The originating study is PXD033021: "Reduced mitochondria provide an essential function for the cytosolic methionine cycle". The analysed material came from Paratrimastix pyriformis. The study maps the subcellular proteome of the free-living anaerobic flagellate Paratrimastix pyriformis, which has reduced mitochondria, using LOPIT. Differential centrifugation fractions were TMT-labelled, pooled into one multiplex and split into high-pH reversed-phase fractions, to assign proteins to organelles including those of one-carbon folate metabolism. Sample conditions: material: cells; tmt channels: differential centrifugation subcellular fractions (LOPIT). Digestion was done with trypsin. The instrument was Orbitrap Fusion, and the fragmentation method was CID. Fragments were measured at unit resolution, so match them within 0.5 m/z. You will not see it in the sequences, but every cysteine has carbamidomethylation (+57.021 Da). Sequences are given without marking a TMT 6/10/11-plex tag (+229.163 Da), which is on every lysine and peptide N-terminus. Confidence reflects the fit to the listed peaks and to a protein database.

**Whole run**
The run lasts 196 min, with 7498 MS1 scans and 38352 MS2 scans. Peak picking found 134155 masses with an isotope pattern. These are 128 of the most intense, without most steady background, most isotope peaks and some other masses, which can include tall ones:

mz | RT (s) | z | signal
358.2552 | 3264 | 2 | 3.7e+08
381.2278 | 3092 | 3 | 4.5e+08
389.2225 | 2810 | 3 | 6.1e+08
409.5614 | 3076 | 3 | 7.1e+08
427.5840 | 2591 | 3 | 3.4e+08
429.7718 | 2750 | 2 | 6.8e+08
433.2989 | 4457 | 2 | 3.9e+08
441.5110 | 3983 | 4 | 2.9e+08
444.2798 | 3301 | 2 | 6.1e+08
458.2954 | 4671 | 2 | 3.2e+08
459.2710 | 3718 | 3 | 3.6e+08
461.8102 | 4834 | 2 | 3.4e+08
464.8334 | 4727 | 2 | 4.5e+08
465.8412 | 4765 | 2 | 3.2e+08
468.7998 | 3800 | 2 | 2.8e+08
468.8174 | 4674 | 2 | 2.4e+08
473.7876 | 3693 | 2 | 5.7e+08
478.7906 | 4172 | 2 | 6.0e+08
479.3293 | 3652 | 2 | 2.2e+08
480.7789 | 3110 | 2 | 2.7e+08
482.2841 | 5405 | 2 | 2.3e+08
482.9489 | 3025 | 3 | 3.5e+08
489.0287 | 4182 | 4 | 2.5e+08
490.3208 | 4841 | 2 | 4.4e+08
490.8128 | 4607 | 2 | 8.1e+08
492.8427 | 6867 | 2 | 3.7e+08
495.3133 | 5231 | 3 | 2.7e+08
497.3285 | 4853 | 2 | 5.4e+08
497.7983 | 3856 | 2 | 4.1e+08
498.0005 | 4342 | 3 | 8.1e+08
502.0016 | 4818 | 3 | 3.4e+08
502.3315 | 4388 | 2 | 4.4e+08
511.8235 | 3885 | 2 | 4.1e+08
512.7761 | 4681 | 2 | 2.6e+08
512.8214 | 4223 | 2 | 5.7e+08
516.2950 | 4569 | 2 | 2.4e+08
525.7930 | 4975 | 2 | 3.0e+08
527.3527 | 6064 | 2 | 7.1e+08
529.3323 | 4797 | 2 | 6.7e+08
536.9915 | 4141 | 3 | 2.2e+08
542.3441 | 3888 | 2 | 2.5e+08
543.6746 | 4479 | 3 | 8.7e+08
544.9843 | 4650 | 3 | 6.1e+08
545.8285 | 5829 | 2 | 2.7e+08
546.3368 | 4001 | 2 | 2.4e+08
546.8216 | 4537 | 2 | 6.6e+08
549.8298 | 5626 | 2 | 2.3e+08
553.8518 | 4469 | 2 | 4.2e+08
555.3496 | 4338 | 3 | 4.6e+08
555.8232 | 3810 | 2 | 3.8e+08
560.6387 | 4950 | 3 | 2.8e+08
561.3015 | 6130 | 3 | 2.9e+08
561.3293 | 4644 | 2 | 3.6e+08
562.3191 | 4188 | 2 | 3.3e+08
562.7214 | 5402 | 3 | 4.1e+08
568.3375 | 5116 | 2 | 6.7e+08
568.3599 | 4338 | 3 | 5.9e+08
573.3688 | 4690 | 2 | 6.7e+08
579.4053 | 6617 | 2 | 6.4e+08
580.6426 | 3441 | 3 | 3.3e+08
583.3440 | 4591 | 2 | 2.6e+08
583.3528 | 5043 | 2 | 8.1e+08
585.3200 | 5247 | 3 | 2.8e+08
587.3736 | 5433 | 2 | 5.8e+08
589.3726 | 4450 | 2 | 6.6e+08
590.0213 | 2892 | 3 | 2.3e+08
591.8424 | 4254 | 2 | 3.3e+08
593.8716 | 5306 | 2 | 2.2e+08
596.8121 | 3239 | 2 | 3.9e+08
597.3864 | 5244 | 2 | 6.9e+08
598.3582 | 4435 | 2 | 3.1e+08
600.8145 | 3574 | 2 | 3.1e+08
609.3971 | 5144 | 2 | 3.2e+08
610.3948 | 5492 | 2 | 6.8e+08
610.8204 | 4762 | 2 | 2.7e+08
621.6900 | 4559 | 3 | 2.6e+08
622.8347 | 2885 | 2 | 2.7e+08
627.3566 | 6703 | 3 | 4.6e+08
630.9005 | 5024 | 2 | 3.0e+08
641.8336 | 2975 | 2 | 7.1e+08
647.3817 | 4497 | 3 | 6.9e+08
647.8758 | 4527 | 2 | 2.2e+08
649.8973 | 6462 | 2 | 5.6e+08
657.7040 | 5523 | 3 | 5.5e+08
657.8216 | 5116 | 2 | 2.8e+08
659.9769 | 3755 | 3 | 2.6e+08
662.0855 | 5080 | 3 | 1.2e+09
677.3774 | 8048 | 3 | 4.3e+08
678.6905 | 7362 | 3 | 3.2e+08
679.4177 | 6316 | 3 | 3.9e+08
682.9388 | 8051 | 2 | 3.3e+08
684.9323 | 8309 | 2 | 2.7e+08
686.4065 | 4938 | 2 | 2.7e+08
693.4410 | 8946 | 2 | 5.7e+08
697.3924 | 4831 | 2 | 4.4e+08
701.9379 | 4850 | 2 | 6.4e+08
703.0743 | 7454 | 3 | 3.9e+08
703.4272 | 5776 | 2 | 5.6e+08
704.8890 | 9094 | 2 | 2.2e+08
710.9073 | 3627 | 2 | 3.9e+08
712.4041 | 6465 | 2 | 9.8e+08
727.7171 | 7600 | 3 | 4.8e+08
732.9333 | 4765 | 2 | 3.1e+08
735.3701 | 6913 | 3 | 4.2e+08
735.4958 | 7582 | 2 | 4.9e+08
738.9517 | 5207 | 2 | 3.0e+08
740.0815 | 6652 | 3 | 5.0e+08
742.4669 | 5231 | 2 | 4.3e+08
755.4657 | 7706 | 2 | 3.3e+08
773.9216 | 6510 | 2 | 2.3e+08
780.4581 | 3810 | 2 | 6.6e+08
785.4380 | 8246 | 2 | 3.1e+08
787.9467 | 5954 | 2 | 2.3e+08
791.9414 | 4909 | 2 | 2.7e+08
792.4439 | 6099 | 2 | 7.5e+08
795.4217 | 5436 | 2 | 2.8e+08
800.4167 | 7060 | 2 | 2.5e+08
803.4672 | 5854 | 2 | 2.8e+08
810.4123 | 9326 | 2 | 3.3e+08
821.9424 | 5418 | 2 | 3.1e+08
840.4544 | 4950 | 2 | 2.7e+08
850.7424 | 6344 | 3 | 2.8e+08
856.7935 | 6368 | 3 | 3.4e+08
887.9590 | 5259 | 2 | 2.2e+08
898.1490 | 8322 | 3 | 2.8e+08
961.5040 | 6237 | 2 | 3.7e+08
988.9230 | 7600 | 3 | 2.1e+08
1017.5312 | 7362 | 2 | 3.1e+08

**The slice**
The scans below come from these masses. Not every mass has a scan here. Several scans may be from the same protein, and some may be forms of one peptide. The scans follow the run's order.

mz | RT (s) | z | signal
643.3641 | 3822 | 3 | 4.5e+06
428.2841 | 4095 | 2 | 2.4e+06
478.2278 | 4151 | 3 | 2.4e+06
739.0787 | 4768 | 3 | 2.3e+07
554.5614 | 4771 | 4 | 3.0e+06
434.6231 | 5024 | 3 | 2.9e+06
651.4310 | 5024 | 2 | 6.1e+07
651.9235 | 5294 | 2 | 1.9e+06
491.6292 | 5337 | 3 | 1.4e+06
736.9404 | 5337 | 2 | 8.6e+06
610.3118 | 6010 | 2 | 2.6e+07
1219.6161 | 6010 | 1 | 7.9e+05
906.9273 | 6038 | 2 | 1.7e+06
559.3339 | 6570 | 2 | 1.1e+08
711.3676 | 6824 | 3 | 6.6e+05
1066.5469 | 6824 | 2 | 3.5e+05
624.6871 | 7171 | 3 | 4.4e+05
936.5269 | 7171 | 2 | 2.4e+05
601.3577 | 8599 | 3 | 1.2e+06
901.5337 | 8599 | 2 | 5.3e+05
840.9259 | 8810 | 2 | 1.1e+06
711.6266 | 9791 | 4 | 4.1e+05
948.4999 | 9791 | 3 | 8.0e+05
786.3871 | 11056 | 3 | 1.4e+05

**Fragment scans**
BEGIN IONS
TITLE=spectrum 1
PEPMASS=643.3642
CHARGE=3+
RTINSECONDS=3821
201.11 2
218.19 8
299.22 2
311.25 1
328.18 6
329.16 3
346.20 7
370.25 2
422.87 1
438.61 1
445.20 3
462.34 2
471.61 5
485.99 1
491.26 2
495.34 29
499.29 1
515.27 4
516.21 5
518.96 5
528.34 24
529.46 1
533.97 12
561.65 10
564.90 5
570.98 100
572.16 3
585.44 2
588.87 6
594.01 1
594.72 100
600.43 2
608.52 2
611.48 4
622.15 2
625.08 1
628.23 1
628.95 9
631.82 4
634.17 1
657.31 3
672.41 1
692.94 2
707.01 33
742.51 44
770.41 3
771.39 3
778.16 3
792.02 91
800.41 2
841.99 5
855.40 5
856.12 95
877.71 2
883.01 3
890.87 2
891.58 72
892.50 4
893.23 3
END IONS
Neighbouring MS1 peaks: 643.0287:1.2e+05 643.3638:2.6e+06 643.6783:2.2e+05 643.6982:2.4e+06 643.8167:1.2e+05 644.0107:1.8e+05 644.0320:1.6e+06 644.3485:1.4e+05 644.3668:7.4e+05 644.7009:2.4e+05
Rank 1: KGAEHFQGVAVQAQ
Certainty: 99%
From: Acetyl-CoA synthetase (PAPYR_6378, A0ABQ8UIG0)
Peak annotations:
218.19,y2
346.20,y3
445.20,y4
516.21,y5
628.95,b7++
657.31,b8++
707.01,b9++
742.51,b10++
495.34,b10+++
792.02,b11++
528.34,b11+++
856.12,b12++
570.98,b12+++
891.58,b13++
594.72,b13+++
533.97,y10-H2O++

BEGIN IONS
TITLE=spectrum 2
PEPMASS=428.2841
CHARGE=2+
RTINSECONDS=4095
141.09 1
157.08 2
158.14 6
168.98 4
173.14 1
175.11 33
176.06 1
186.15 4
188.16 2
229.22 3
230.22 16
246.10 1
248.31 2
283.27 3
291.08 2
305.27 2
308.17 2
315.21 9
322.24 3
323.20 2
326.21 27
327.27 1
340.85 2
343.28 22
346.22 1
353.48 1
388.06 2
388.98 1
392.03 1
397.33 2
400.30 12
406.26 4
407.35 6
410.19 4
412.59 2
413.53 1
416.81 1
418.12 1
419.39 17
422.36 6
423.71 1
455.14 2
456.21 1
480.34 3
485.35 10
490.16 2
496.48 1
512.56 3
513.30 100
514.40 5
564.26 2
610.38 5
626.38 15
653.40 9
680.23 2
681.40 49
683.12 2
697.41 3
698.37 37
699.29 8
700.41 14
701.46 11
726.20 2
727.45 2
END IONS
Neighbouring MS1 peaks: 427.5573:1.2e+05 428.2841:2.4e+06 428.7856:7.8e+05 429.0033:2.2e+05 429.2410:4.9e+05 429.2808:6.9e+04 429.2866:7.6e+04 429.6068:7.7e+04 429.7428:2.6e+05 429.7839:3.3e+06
Rank 1: none found

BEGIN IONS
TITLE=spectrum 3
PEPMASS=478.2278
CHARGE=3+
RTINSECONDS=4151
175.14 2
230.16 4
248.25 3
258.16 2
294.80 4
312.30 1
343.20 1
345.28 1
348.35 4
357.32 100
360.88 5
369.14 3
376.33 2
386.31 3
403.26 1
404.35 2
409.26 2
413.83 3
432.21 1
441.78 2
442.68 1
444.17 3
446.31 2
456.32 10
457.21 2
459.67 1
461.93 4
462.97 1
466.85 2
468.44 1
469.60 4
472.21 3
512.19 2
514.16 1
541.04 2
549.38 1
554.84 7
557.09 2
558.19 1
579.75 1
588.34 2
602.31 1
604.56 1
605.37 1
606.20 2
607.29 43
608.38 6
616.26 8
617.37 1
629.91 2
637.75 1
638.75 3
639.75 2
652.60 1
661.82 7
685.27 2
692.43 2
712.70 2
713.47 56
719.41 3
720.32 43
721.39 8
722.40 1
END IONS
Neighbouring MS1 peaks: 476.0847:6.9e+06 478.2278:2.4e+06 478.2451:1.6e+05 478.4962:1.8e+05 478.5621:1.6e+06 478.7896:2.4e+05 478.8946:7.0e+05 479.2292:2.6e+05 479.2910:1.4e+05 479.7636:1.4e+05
Rank 1: MDMLPCSGHR
Certainty: 99%
From: Acetyl-CoA synthetase (PAPYR_6378, A0ABQ8UIG0)
Peak annotations:
369.14,y3
456.32,y4
616.26,y5
713.47,y6
357.32,y6++
413.83,y7++
607.29,b3
720.32,b4
629.91,b9++
457.21,y4 M+1
608.38,b3 M+1
617.37,y5 M+1
721.39,b4 M+1

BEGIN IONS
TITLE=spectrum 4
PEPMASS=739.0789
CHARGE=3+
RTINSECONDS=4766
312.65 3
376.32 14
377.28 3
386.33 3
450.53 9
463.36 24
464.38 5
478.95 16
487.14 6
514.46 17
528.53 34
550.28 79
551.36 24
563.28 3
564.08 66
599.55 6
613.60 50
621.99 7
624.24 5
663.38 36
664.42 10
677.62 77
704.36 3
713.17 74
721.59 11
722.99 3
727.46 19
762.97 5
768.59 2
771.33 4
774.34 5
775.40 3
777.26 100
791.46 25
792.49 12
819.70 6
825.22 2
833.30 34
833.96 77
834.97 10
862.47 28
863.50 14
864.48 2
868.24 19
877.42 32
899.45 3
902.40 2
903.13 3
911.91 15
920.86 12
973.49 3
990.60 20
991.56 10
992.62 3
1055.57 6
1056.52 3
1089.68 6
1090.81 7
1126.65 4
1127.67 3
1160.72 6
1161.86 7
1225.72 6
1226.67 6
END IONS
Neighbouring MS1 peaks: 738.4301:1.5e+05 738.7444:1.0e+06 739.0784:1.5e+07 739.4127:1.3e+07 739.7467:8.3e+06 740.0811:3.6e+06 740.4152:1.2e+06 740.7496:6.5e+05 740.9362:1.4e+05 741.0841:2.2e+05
Rank 1: GAEHFQGVAVQAQISSK
Certainty: 99%
From: Acetyl-CoA synthetase (PAPYR_6378, A0ABQ8UIG0)
Peak annotations:
376.32,y1
463.36,y2
550.28,y3
663.38,y4
791.46,y5
862.47,y6
990.60,y7
1089.68,y8
1160.72,y9
722.99,y12++
624.24,b4
312.65,b4++
771.33,b5
386.33,b5++
899.45,b6
450.53,b6++
478.95,b7++
1055.57,b8
528.53,b8++
1126.65,b9
564.08,b9++
1225.72,b10
613.60,b10++
677.62,b11++
713.17,b12++
777.26,b13++
833.30,b14++
877.42,b15++
973.49,y7-NH3
868.24,b15-H2O++ or b15-NH3++
911.91,b16-NH3++ or b16-H2O++
377.28,y1 M+1
464.38,y2 M+1
551.36,y3 M+1
664.42,y4 M+1
792.49,y5 M+1
863.50,y6 M+1
991.56,y7 M+1
1056.52,b8 M+1
1127.67,b9 M+1

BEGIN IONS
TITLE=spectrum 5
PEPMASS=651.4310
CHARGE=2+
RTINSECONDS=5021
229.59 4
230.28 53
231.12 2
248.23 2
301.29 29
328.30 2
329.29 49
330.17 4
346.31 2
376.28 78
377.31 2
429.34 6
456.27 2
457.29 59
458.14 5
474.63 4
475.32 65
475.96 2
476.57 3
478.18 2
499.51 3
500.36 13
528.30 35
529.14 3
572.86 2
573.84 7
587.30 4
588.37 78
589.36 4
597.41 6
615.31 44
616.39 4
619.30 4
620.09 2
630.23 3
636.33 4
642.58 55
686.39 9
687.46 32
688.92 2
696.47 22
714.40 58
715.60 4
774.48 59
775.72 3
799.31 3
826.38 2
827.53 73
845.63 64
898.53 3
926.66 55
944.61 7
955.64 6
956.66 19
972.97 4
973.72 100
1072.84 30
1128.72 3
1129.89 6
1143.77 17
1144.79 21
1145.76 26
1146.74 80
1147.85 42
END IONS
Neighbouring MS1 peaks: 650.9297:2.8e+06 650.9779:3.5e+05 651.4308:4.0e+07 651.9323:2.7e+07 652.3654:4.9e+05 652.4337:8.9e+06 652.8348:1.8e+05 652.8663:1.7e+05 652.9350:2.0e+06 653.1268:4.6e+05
Rank 1: VQASVIVK
Certainty: 99%
From: Acetyl-CoA synthetase (PAPYR_6378, A0ABQ8UIG0)
Peak annotations:
376.28,y1
475.32,y2
588.37,y3
687.46,y4
774.48,y5
845.63,y6
973.72,y7
329.29,b1
457.29,b2
528.30,b3
615.31,b4
714.40,b5
827.53,b6
926.66,b7
955.64,y7-H2O
956.66,y7-NH3
597.41,b4-H2O
696.47,b5-H2O
301.29,a1
429.34,a2
500.36,a3
686.39,a5
642.58,precursor-H2O++
377.31,y1 M+1
458.14,b2 M+1
529.14,b3 M+1
589.36,y3 M+1
616.39,b4 M+1

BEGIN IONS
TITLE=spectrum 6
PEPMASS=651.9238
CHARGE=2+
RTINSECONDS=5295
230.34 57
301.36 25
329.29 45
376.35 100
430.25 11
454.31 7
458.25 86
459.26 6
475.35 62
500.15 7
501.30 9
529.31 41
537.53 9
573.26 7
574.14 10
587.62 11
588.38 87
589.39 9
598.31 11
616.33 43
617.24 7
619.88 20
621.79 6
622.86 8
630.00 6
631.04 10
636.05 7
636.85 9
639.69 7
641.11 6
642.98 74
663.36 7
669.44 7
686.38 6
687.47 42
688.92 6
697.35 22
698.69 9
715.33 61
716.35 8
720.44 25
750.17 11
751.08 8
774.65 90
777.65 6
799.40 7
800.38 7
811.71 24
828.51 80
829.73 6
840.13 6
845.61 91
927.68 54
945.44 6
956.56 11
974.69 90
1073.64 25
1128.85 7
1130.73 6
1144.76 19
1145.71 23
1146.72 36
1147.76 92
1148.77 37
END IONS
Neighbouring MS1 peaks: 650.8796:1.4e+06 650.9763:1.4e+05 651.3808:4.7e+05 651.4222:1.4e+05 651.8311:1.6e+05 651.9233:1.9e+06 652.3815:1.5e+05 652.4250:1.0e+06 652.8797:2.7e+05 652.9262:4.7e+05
Against scan 5, the neutral mass is about 0.99 Da heavier. Shared peaks include that scan's b1, y1, y2, y3, y4, y5 and y6.
Rank 1: VQ[Deamidated]ASVIVK
Certainty: 99%
From: Acetyl-CoA synthetase (PAPYR_6378, A0ABQ8UIG0)
Peak annotations:
376.35,y1
475.35,y2
588.38,y3
687.47,y4
774.65,y5
845.61,y6
974.69,y7
329.29,b1
458.25,b2
529.31,b3
616.33,b4
715.33,b5
828.51,b6
927.68,b7
669.44,y4-H2O
956.56,y7-H2O
598.31,b4-H2O
697.35,b5-H2O
301.36,a1
430.25,a2
501.30,a3
642.98,precursor-H2O++
459.26,b2 M+1
589.39,y3 M+1
617.24,b4 M+1
716.35,b5 M+1

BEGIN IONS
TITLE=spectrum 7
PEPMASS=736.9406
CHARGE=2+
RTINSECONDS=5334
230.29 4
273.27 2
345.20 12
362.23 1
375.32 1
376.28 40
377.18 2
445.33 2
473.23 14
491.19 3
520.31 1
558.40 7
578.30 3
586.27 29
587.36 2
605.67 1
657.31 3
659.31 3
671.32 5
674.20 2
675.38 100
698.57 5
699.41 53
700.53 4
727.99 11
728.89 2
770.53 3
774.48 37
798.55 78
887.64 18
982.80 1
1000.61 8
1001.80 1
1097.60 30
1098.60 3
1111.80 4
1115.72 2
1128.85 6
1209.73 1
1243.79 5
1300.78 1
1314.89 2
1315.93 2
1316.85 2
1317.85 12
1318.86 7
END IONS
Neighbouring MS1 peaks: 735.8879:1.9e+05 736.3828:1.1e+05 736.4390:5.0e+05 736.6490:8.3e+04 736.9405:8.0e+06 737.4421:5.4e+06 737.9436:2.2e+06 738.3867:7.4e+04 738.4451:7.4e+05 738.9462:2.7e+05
Rank 1: DQLIVPSDK
Certainty: 99%
From: Pre-mRNA-splicing factor prp5 (PAPYR_3289, A0ABQ8UP91)
Peak annotations:
376.28,y1
491.19,y2
578.30,y3
675.38,y4
774.48,y5
887.64,y6
1000.61,y7
345.20,b1
473.23,b2
586.27,b3
699.41,b4
798.55,b5
1097.60,b8
657.31,y4-H2O
1111.80,y8-NH3
445.33,a2
558.40,a3
770.53,a5
727.99,precursor-H2O++
377.18,y1 M+1
587.36,b3 M+1
700.53,b4 M+1
1001.80,y7 M+1
1098.60,b8 M+1

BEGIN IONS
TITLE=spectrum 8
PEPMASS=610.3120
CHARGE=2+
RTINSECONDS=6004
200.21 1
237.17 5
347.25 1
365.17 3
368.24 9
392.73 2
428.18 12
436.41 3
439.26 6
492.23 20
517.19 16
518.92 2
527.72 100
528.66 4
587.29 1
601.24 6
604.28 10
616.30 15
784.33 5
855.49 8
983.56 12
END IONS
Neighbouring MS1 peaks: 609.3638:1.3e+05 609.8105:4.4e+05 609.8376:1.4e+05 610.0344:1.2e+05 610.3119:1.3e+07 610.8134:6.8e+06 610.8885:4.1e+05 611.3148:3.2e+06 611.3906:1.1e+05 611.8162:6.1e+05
Rank 1: GDDVPAAQAF
Certainty: 99%
From: Acetyl-CoA synthetase (PAPYR_6378, A0ABQ8UIG0)
Peak annotations:
237.17,y2
365.17,y3
436.41,y4
604.28,y6
517.19,b3
616.30,b4
784.33,b6
855.49,b7
983.56,b8
347.25,y3-H2O
587.29,y6-NH3
601.24,precursor-H2O++

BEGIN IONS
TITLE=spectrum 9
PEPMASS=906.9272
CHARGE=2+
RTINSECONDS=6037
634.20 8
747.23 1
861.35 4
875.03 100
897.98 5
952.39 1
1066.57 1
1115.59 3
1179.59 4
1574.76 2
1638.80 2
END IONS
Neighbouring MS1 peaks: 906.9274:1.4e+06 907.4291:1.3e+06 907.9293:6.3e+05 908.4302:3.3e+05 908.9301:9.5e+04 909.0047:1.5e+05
Rank 1: ECDINPLM[Oxidation]AYADR
Certainty: 90%
From: Acetyl-CoA synthetase (PAPYR_6378, A0ABQ8UIG0)
Peak annotations:
952.39,y8
1179.59,y10
634.20,b3
747.23,b4
861.35,b5
1638.80,b12
897.98,precursor-H2O++

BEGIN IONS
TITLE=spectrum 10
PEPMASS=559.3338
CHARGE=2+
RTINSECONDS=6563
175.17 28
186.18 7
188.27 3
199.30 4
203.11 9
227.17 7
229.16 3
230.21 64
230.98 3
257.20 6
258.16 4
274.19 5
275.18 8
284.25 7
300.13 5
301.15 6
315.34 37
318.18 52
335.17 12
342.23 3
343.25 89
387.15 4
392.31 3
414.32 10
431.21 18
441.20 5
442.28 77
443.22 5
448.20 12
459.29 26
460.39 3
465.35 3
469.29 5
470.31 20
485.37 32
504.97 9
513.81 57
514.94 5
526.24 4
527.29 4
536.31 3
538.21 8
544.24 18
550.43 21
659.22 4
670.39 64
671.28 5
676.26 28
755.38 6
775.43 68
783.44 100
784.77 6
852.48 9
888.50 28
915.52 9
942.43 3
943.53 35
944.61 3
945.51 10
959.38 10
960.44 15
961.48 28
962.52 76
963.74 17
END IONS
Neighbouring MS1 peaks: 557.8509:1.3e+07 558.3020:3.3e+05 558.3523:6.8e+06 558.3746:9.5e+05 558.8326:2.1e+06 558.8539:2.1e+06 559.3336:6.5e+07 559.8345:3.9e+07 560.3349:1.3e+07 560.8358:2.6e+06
Rank 1: LVDILCR
Certainty: 65%
From: Acetyl-CoA synthetase (PAPYR_6378, A0ABQ8UIG0), if the peptide is right
Peak annotations:
175.17,y1
335.17,y2
448.20,y3
676.26,y5
775.43,y6
343.25,b1
442.28,b2
670.39,b4
783.44,b5
943.53,b6
431.21,y3-NH3
544.24,y4-NH3
659.22,y5-NH3
315.34,a1
414.32,a2
915.52,a6
550.43,precursor-H2O++
443.22,b2 M+1
671.28,b4 M+1
944.61,b6 M+1

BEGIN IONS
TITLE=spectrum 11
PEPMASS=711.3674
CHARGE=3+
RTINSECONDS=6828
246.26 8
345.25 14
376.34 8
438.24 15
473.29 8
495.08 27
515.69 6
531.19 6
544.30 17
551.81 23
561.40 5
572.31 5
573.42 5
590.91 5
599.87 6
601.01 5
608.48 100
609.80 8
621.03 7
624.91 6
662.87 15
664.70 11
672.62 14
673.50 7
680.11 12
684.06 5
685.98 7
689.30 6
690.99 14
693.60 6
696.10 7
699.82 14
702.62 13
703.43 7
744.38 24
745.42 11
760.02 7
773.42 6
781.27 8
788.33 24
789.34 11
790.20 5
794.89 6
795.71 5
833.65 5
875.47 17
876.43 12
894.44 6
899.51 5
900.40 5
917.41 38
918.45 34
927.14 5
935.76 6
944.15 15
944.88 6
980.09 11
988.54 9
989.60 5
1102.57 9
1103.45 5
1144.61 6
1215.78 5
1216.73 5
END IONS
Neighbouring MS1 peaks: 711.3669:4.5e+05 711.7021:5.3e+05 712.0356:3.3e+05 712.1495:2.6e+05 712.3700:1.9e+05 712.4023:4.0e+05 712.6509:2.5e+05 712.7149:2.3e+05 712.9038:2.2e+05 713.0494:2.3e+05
Rank 1: SDVGGVMLNIEN[Deamidated]EAQVAR
Certainty: 98%
From: Acetyl-CoA synthetase (PAPYR_6378, A0ABQ8UIG0)
Peak annotations:
246.26,y2
345.25,y3
473.29,y4
544.30,y5
788.33,y7
917.41,y8
515.69,y9++
1144.61,y10
531.19,b3
875.47,b7
438.24,b7++
988.54,b8
1102.57,b9
551.81,b9++
1215.78,b10
608.48,b10++
794.89,b13++
894.44,b15++
944.15,b16++
900.40,y8-NH3
744.38,b6 or y13++
789.34,y7 M+1
876.43,b7 M+1
989.60,b8 M+1
1103.45,b9 M+1

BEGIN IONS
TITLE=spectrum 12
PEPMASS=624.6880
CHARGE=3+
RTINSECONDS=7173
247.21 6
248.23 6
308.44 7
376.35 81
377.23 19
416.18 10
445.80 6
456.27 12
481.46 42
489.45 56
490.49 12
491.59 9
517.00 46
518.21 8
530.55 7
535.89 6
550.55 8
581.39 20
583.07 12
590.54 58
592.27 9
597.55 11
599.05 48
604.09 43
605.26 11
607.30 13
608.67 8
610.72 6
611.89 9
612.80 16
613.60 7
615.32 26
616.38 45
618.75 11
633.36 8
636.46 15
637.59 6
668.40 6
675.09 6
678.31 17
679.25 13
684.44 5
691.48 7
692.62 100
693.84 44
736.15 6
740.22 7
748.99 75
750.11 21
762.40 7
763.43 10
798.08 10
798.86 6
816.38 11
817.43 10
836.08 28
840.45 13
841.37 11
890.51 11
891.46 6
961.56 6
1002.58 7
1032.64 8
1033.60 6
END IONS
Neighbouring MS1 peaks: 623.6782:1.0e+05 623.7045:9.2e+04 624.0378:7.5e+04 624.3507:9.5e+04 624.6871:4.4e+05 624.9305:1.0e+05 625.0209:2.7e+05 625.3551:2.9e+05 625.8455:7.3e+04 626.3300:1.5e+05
Rank 1: FAGVSAQAAM[Oxidation]GFLK
Certainty: 99%
From: Acetyl-CoA synthetase (PAPYR_6378, A0ABQ8UIG0)
Peak annotations:
376.35,y1
489.45,y2
636.46,y3
840.45,y5
456.27,y6++
684.44,y11++
691.48,b5
762.40,b6
890.51,b7
445.80,b7++
961.56,b8
481.46,b8++
1032.64,b9
517.00,b9++
590.54,b10++
692.62,b12++
581.39,b10-H2O++
490.49,y2 M+1
637.59,y3 M+1
891.46,b7 M+1
1033.60,b9 M+1

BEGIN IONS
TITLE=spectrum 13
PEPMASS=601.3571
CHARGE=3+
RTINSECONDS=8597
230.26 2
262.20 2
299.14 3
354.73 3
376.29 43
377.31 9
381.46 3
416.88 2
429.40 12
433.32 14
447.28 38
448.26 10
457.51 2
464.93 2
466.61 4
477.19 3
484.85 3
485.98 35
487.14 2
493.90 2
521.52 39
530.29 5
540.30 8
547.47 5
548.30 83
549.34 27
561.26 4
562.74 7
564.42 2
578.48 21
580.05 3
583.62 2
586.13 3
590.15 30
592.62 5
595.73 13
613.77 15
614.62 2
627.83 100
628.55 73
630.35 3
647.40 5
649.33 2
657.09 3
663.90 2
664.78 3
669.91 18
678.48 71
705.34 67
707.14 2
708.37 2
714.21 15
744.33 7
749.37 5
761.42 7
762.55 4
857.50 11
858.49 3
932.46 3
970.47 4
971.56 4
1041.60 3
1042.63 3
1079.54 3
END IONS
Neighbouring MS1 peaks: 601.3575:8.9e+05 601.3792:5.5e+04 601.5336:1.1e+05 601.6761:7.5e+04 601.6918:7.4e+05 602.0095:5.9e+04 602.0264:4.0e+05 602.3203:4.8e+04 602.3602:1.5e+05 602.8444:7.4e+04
Rank 1: AWEQILANVTAK
Certainty: 99%
From: Acetyl-CoA synthetase (PAPYR_6378, A0ABQ8UIG0)
Peak annotations:
376.29,y1
447.28,y2
548.30,y3
647.40,y4
761.42,y5
416.88,y6++
744.33,b4
857.50,b5
970.47,b6
485.98,b6++
1041.60,b7
521.52,b7++
578.48,b8++
627.83,b9++
678.48,b10++
714.21,b11++
630.35,y4-NH3
429.40,b5++ or y2-H2O
595.73,precursor-H2O+++
377.31,y1 M+1
448.26,y2 M+1
549.34,y3 M+1
762.55,y5 M+1
858.49,b5 M+1
1042.63,b7 M+1

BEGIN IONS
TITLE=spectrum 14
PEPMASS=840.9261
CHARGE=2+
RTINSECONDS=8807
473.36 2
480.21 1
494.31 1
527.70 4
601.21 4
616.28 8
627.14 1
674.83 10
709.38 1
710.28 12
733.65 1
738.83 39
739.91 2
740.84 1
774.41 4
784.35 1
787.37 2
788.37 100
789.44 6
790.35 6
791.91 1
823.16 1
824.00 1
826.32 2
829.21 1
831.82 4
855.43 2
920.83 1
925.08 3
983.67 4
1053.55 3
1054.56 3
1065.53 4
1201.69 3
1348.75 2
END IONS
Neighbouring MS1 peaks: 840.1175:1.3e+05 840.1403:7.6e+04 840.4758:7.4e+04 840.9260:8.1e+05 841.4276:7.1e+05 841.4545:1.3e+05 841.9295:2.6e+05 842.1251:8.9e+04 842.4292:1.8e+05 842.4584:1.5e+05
Against scan 8, the neutral mass is about 461.23 Da heavier. The peaks in common include that scan's b4, b6, b7 and b8. Shifted by that mass: that scan's y6 to 1065.53 (y11 here).
Rank 1: GDDVPAAQAFFAGVS
Certainty: 90%
From: Acetyl-CoA synthetase (PAPYR_6378, A0ABQ8UIG0)
Peak annotations:
480.21,y5
1065.53,y11
616.28,b4
784.35,b6
855.43,b7
983.67,b8
1054.56,b9
1201.69,b10
1348.75,b11
674.83,b11++
831.82,precursor-H2O++

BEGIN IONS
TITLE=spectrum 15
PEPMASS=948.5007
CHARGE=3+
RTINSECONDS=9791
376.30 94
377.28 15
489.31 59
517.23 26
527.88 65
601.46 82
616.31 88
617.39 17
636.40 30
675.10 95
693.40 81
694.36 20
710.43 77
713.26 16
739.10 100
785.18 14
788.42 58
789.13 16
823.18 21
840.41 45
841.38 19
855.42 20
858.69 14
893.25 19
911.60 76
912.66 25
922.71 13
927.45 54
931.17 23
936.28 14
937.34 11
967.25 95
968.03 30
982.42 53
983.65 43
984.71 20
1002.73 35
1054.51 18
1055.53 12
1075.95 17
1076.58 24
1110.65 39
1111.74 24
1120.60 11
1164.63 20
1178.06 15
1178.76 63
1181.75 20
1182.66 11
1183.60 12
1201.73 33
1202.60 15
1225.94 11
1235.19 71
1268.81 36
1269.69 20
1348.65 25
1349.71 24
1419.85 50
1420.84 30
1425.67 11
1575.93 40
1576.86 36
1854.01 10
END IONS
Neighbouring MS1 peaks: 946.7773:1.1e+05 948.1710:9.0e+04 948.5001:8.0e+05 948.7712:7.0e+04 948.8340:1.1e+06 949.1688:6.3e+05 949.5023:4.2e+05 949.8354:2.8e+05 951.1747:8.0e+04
Compared with scan 12, the neutral mass is about 971.44 Da heavier. The peaks in common include scan 12's y1, y3 and y5. Moved by the same mass, divided by the ion's charge: that scan's b8++ to 967.25 (b18++ here), b9++ to 1002.73 (b19++ here), b10++ to 1075.95 (b20++ here), b12++ to 1178.06 (b22++ here).
Rank 1: GDDVPAAQAFFAGVSAQAAM[Oxidation]GFLK
Certainty: 99%
From: Acetyl-CoA synthetase (PAPYR_6378, A0ABQ8UIG0)
Peak annotations:
376.30,y1
636.40,y3
693.40,y4
840.41,y5
911.60,y6
982.42,y7
1110.65,y8
1181.75,y9
1268.81,y10
931.17,y16++
517.23,b3
616.31,b4
855.42,b7
1054.51,b9
1201.73,b10
1348.65,b11
1419.85,b12
710.43,b12++
739.10,b13++
1575.93,b14
788.42,b14++
967.25,b18++
1002.73,b19++
1075.95,b20++
1178.06,b22++
1183.60,b10-H2O
823.18,b15-H2O++
858.69,b16-H2O++
489.31,y2 or a3
713.26,b5 or y12++
922.71,b17-H2O++ or y16-NH3++
377.28,y1 M+1
617.39,b4 M+1
694.36,y4 M+1
841.38,y5 M+1
912.66,y6 M+1
1055.53,b9 M+1
1111.74,y8 M+1
1182.66,y9 M+1
1202.60,b10 M+1
1269.69,y10 M+1
1349.71,b11 M+1
1420.84,b12 M+1
1576.86,b14 M+1

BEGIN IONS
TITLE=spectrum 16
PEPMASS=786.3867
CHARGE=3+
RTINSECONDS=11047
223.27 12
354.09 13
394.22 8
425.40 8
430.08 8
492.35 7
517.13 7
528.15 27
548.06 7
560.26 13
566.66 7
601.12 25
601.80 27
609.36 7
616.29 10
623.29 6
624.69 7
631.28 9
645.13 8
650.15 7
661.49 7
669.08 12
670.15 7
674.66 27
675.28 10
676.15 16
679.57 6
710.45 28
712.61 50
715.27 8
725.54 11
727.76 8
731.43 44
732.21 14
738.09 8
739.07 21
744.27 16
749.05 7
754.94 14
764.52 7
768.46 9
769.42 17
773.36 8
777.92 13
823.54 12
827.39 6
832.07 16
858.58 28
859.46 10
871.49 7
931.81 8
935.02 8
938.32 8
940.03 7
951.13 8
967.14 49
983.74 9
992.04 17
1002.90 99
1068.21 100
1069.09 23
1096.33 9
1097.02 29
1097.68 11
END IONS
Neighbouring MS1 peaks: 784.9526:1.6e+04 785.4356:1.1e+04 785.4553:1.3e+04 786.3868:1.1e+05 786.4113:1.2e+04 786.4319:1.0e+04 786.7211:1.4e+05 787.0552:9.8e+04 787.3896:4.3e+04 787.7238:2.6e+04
Against scan 15, the neutral mass is about 486.34 Da lighter. Shared peaks include that scan's b3, b4, b12++, b13++, b18++ and b19++. Moved by the same mass: scan 15's y5 to 354.09 (y3 here).
Rank 1: GDDVPAAQAFFAGVSAQAAMGF
Certainty: 90%
From: Acetyl-CoA synthetase (PAPYR_6378, A0ABQ8UIG0)
Peak annotations:
223.27,y2
354.09,y3
938.32,y10
517.13,b3
616.29,b4
675.28,b11++
710.45,b12++
739.07,b13++
832.07,b15++
931.81,b17++
967.14,b18++
1002.90,b19++
1068.21,b20++
1097.02,b21++
858.58,b16-H2O++

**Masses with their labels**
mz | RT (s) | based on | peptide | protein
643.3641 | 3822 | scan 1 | KGAEHFQGVAVQAQ | Acetyl-CoA synthetase (A0ABQ8UIG0)
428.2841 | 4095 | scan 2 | unassigned | -
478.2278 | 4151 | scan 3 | MDMLPCSGHR | Acetyl-CoA synthetase (A0ABQ8UIG0)
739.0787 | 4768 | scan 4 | GAEHFQGVAVQAQISSK | Acetyl-CoA synthetase (A0ABQ8UIG0)
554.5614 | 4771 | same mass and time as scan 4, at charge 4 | GAEHFQGVAVQAQISSK | Acetyl-CoA synthetase (A0ABQ8UIG0)
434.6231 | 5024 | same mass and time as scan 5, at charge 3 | VQASVIVK | Acetyl-CoA synthetase (A0ABQ8UIG0)
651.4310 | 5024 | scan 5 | VQASVIVK | Acetyl-CoA synthetase (A0ABQ8UIG0)
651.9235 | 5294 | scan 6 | VQ[Deamidated]ASVIVK | Acetyl-CoA synthetase (A0ABQ8UIG0)
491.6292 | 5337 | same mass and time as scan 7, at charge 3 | DQLIVPSDK | Pre-mRNA-splicing factor prp5 (A0ABQ8UP91)
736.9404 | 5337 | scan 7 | DQLIVPSDK | Pre-mRNA-splicing factor prp5 (A0ABQ8UP91)
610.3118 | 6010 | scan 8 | GDDVPAAQAF | Acetyl-CoA synthetase (A0ABQ8UIG0)
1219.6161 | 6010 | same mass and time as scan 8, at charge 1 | GDDVPAAQAF | Acetyl-CoA synthetase (A0ABQ8UIG0)
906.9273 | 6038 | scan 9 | ECDINPLM[Oxidation]AYADR | Acetyl-CoA synthetase (A0ABQ8UIG0)
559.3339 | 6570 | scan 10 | LVDILCR (uncertain) | Acetyl-CoA synthetase (A0ABQ8UIG0), if the peptide is right
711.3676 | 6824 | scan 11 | SDVGGVMLNIEN[Deamidated]EAQVAR | Acetyl-CoA synthetase (A0ABQ8UIG0)
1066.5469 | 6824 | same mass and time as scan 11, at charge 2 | SDVGGVMLNIEN[Deamidated]EAQVAR | Acetyl-CoA synthetase (A0ABQ8UIG0)
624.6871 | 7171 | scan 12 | FAGVSAQAAM[Oxidation]GFLK | Acetyl-CoA synthetase (A0ABQ8UIG0)
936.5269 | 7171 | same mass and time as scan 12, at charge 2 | FAGVSAQAAM[Oxidation]GFLK | Acetyl-CoA synthetase (A0ABQ8UIG0)
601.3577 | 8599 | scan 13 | AWEQILANVTAK | Acetyl-CoA synthetase (A0ABQ8UIG0)
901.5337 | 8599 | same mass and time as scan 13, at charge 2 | AWEQILANVTAK | Acetyl-CoA synthetase (A0ABQ8UIG0)
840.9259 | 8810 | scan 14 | GDDVPAAQAFFAGVS | Acetyl-CoA synthetase (A0ABQ8UIG0)
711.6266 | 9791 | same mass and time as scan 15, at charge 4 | GDDVPAAQAFFAGVSAQAAM[Oxidation]GFLK | Acetyl-CoA synthetase (A0ABQ8UIG0)
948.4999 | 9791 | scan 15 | GDDVPAAQAFFAGVSAQAAM[Oxidation]GFLK | Acetyl-CoA synthetase (A0ABQ8UIG0)
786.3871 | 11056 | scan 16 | GDDVPAAQAFFAGVSAQAAMGF | Acetyl-CoA synthetase (A0ABQ8UIG0)

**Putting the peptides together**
- Scans 1, 3, 4, 5, 6, 8, 9, 11, 12, 13, 14, 15 and 16: 12 peptides of Acetyl-CoA synthetase (PAPYR_6378, A0ABQ8UIG0). These scans cover residues 546-593, 684-696, 747-770 and 809-826 of its 901 residues. Scan 10 may belong here too.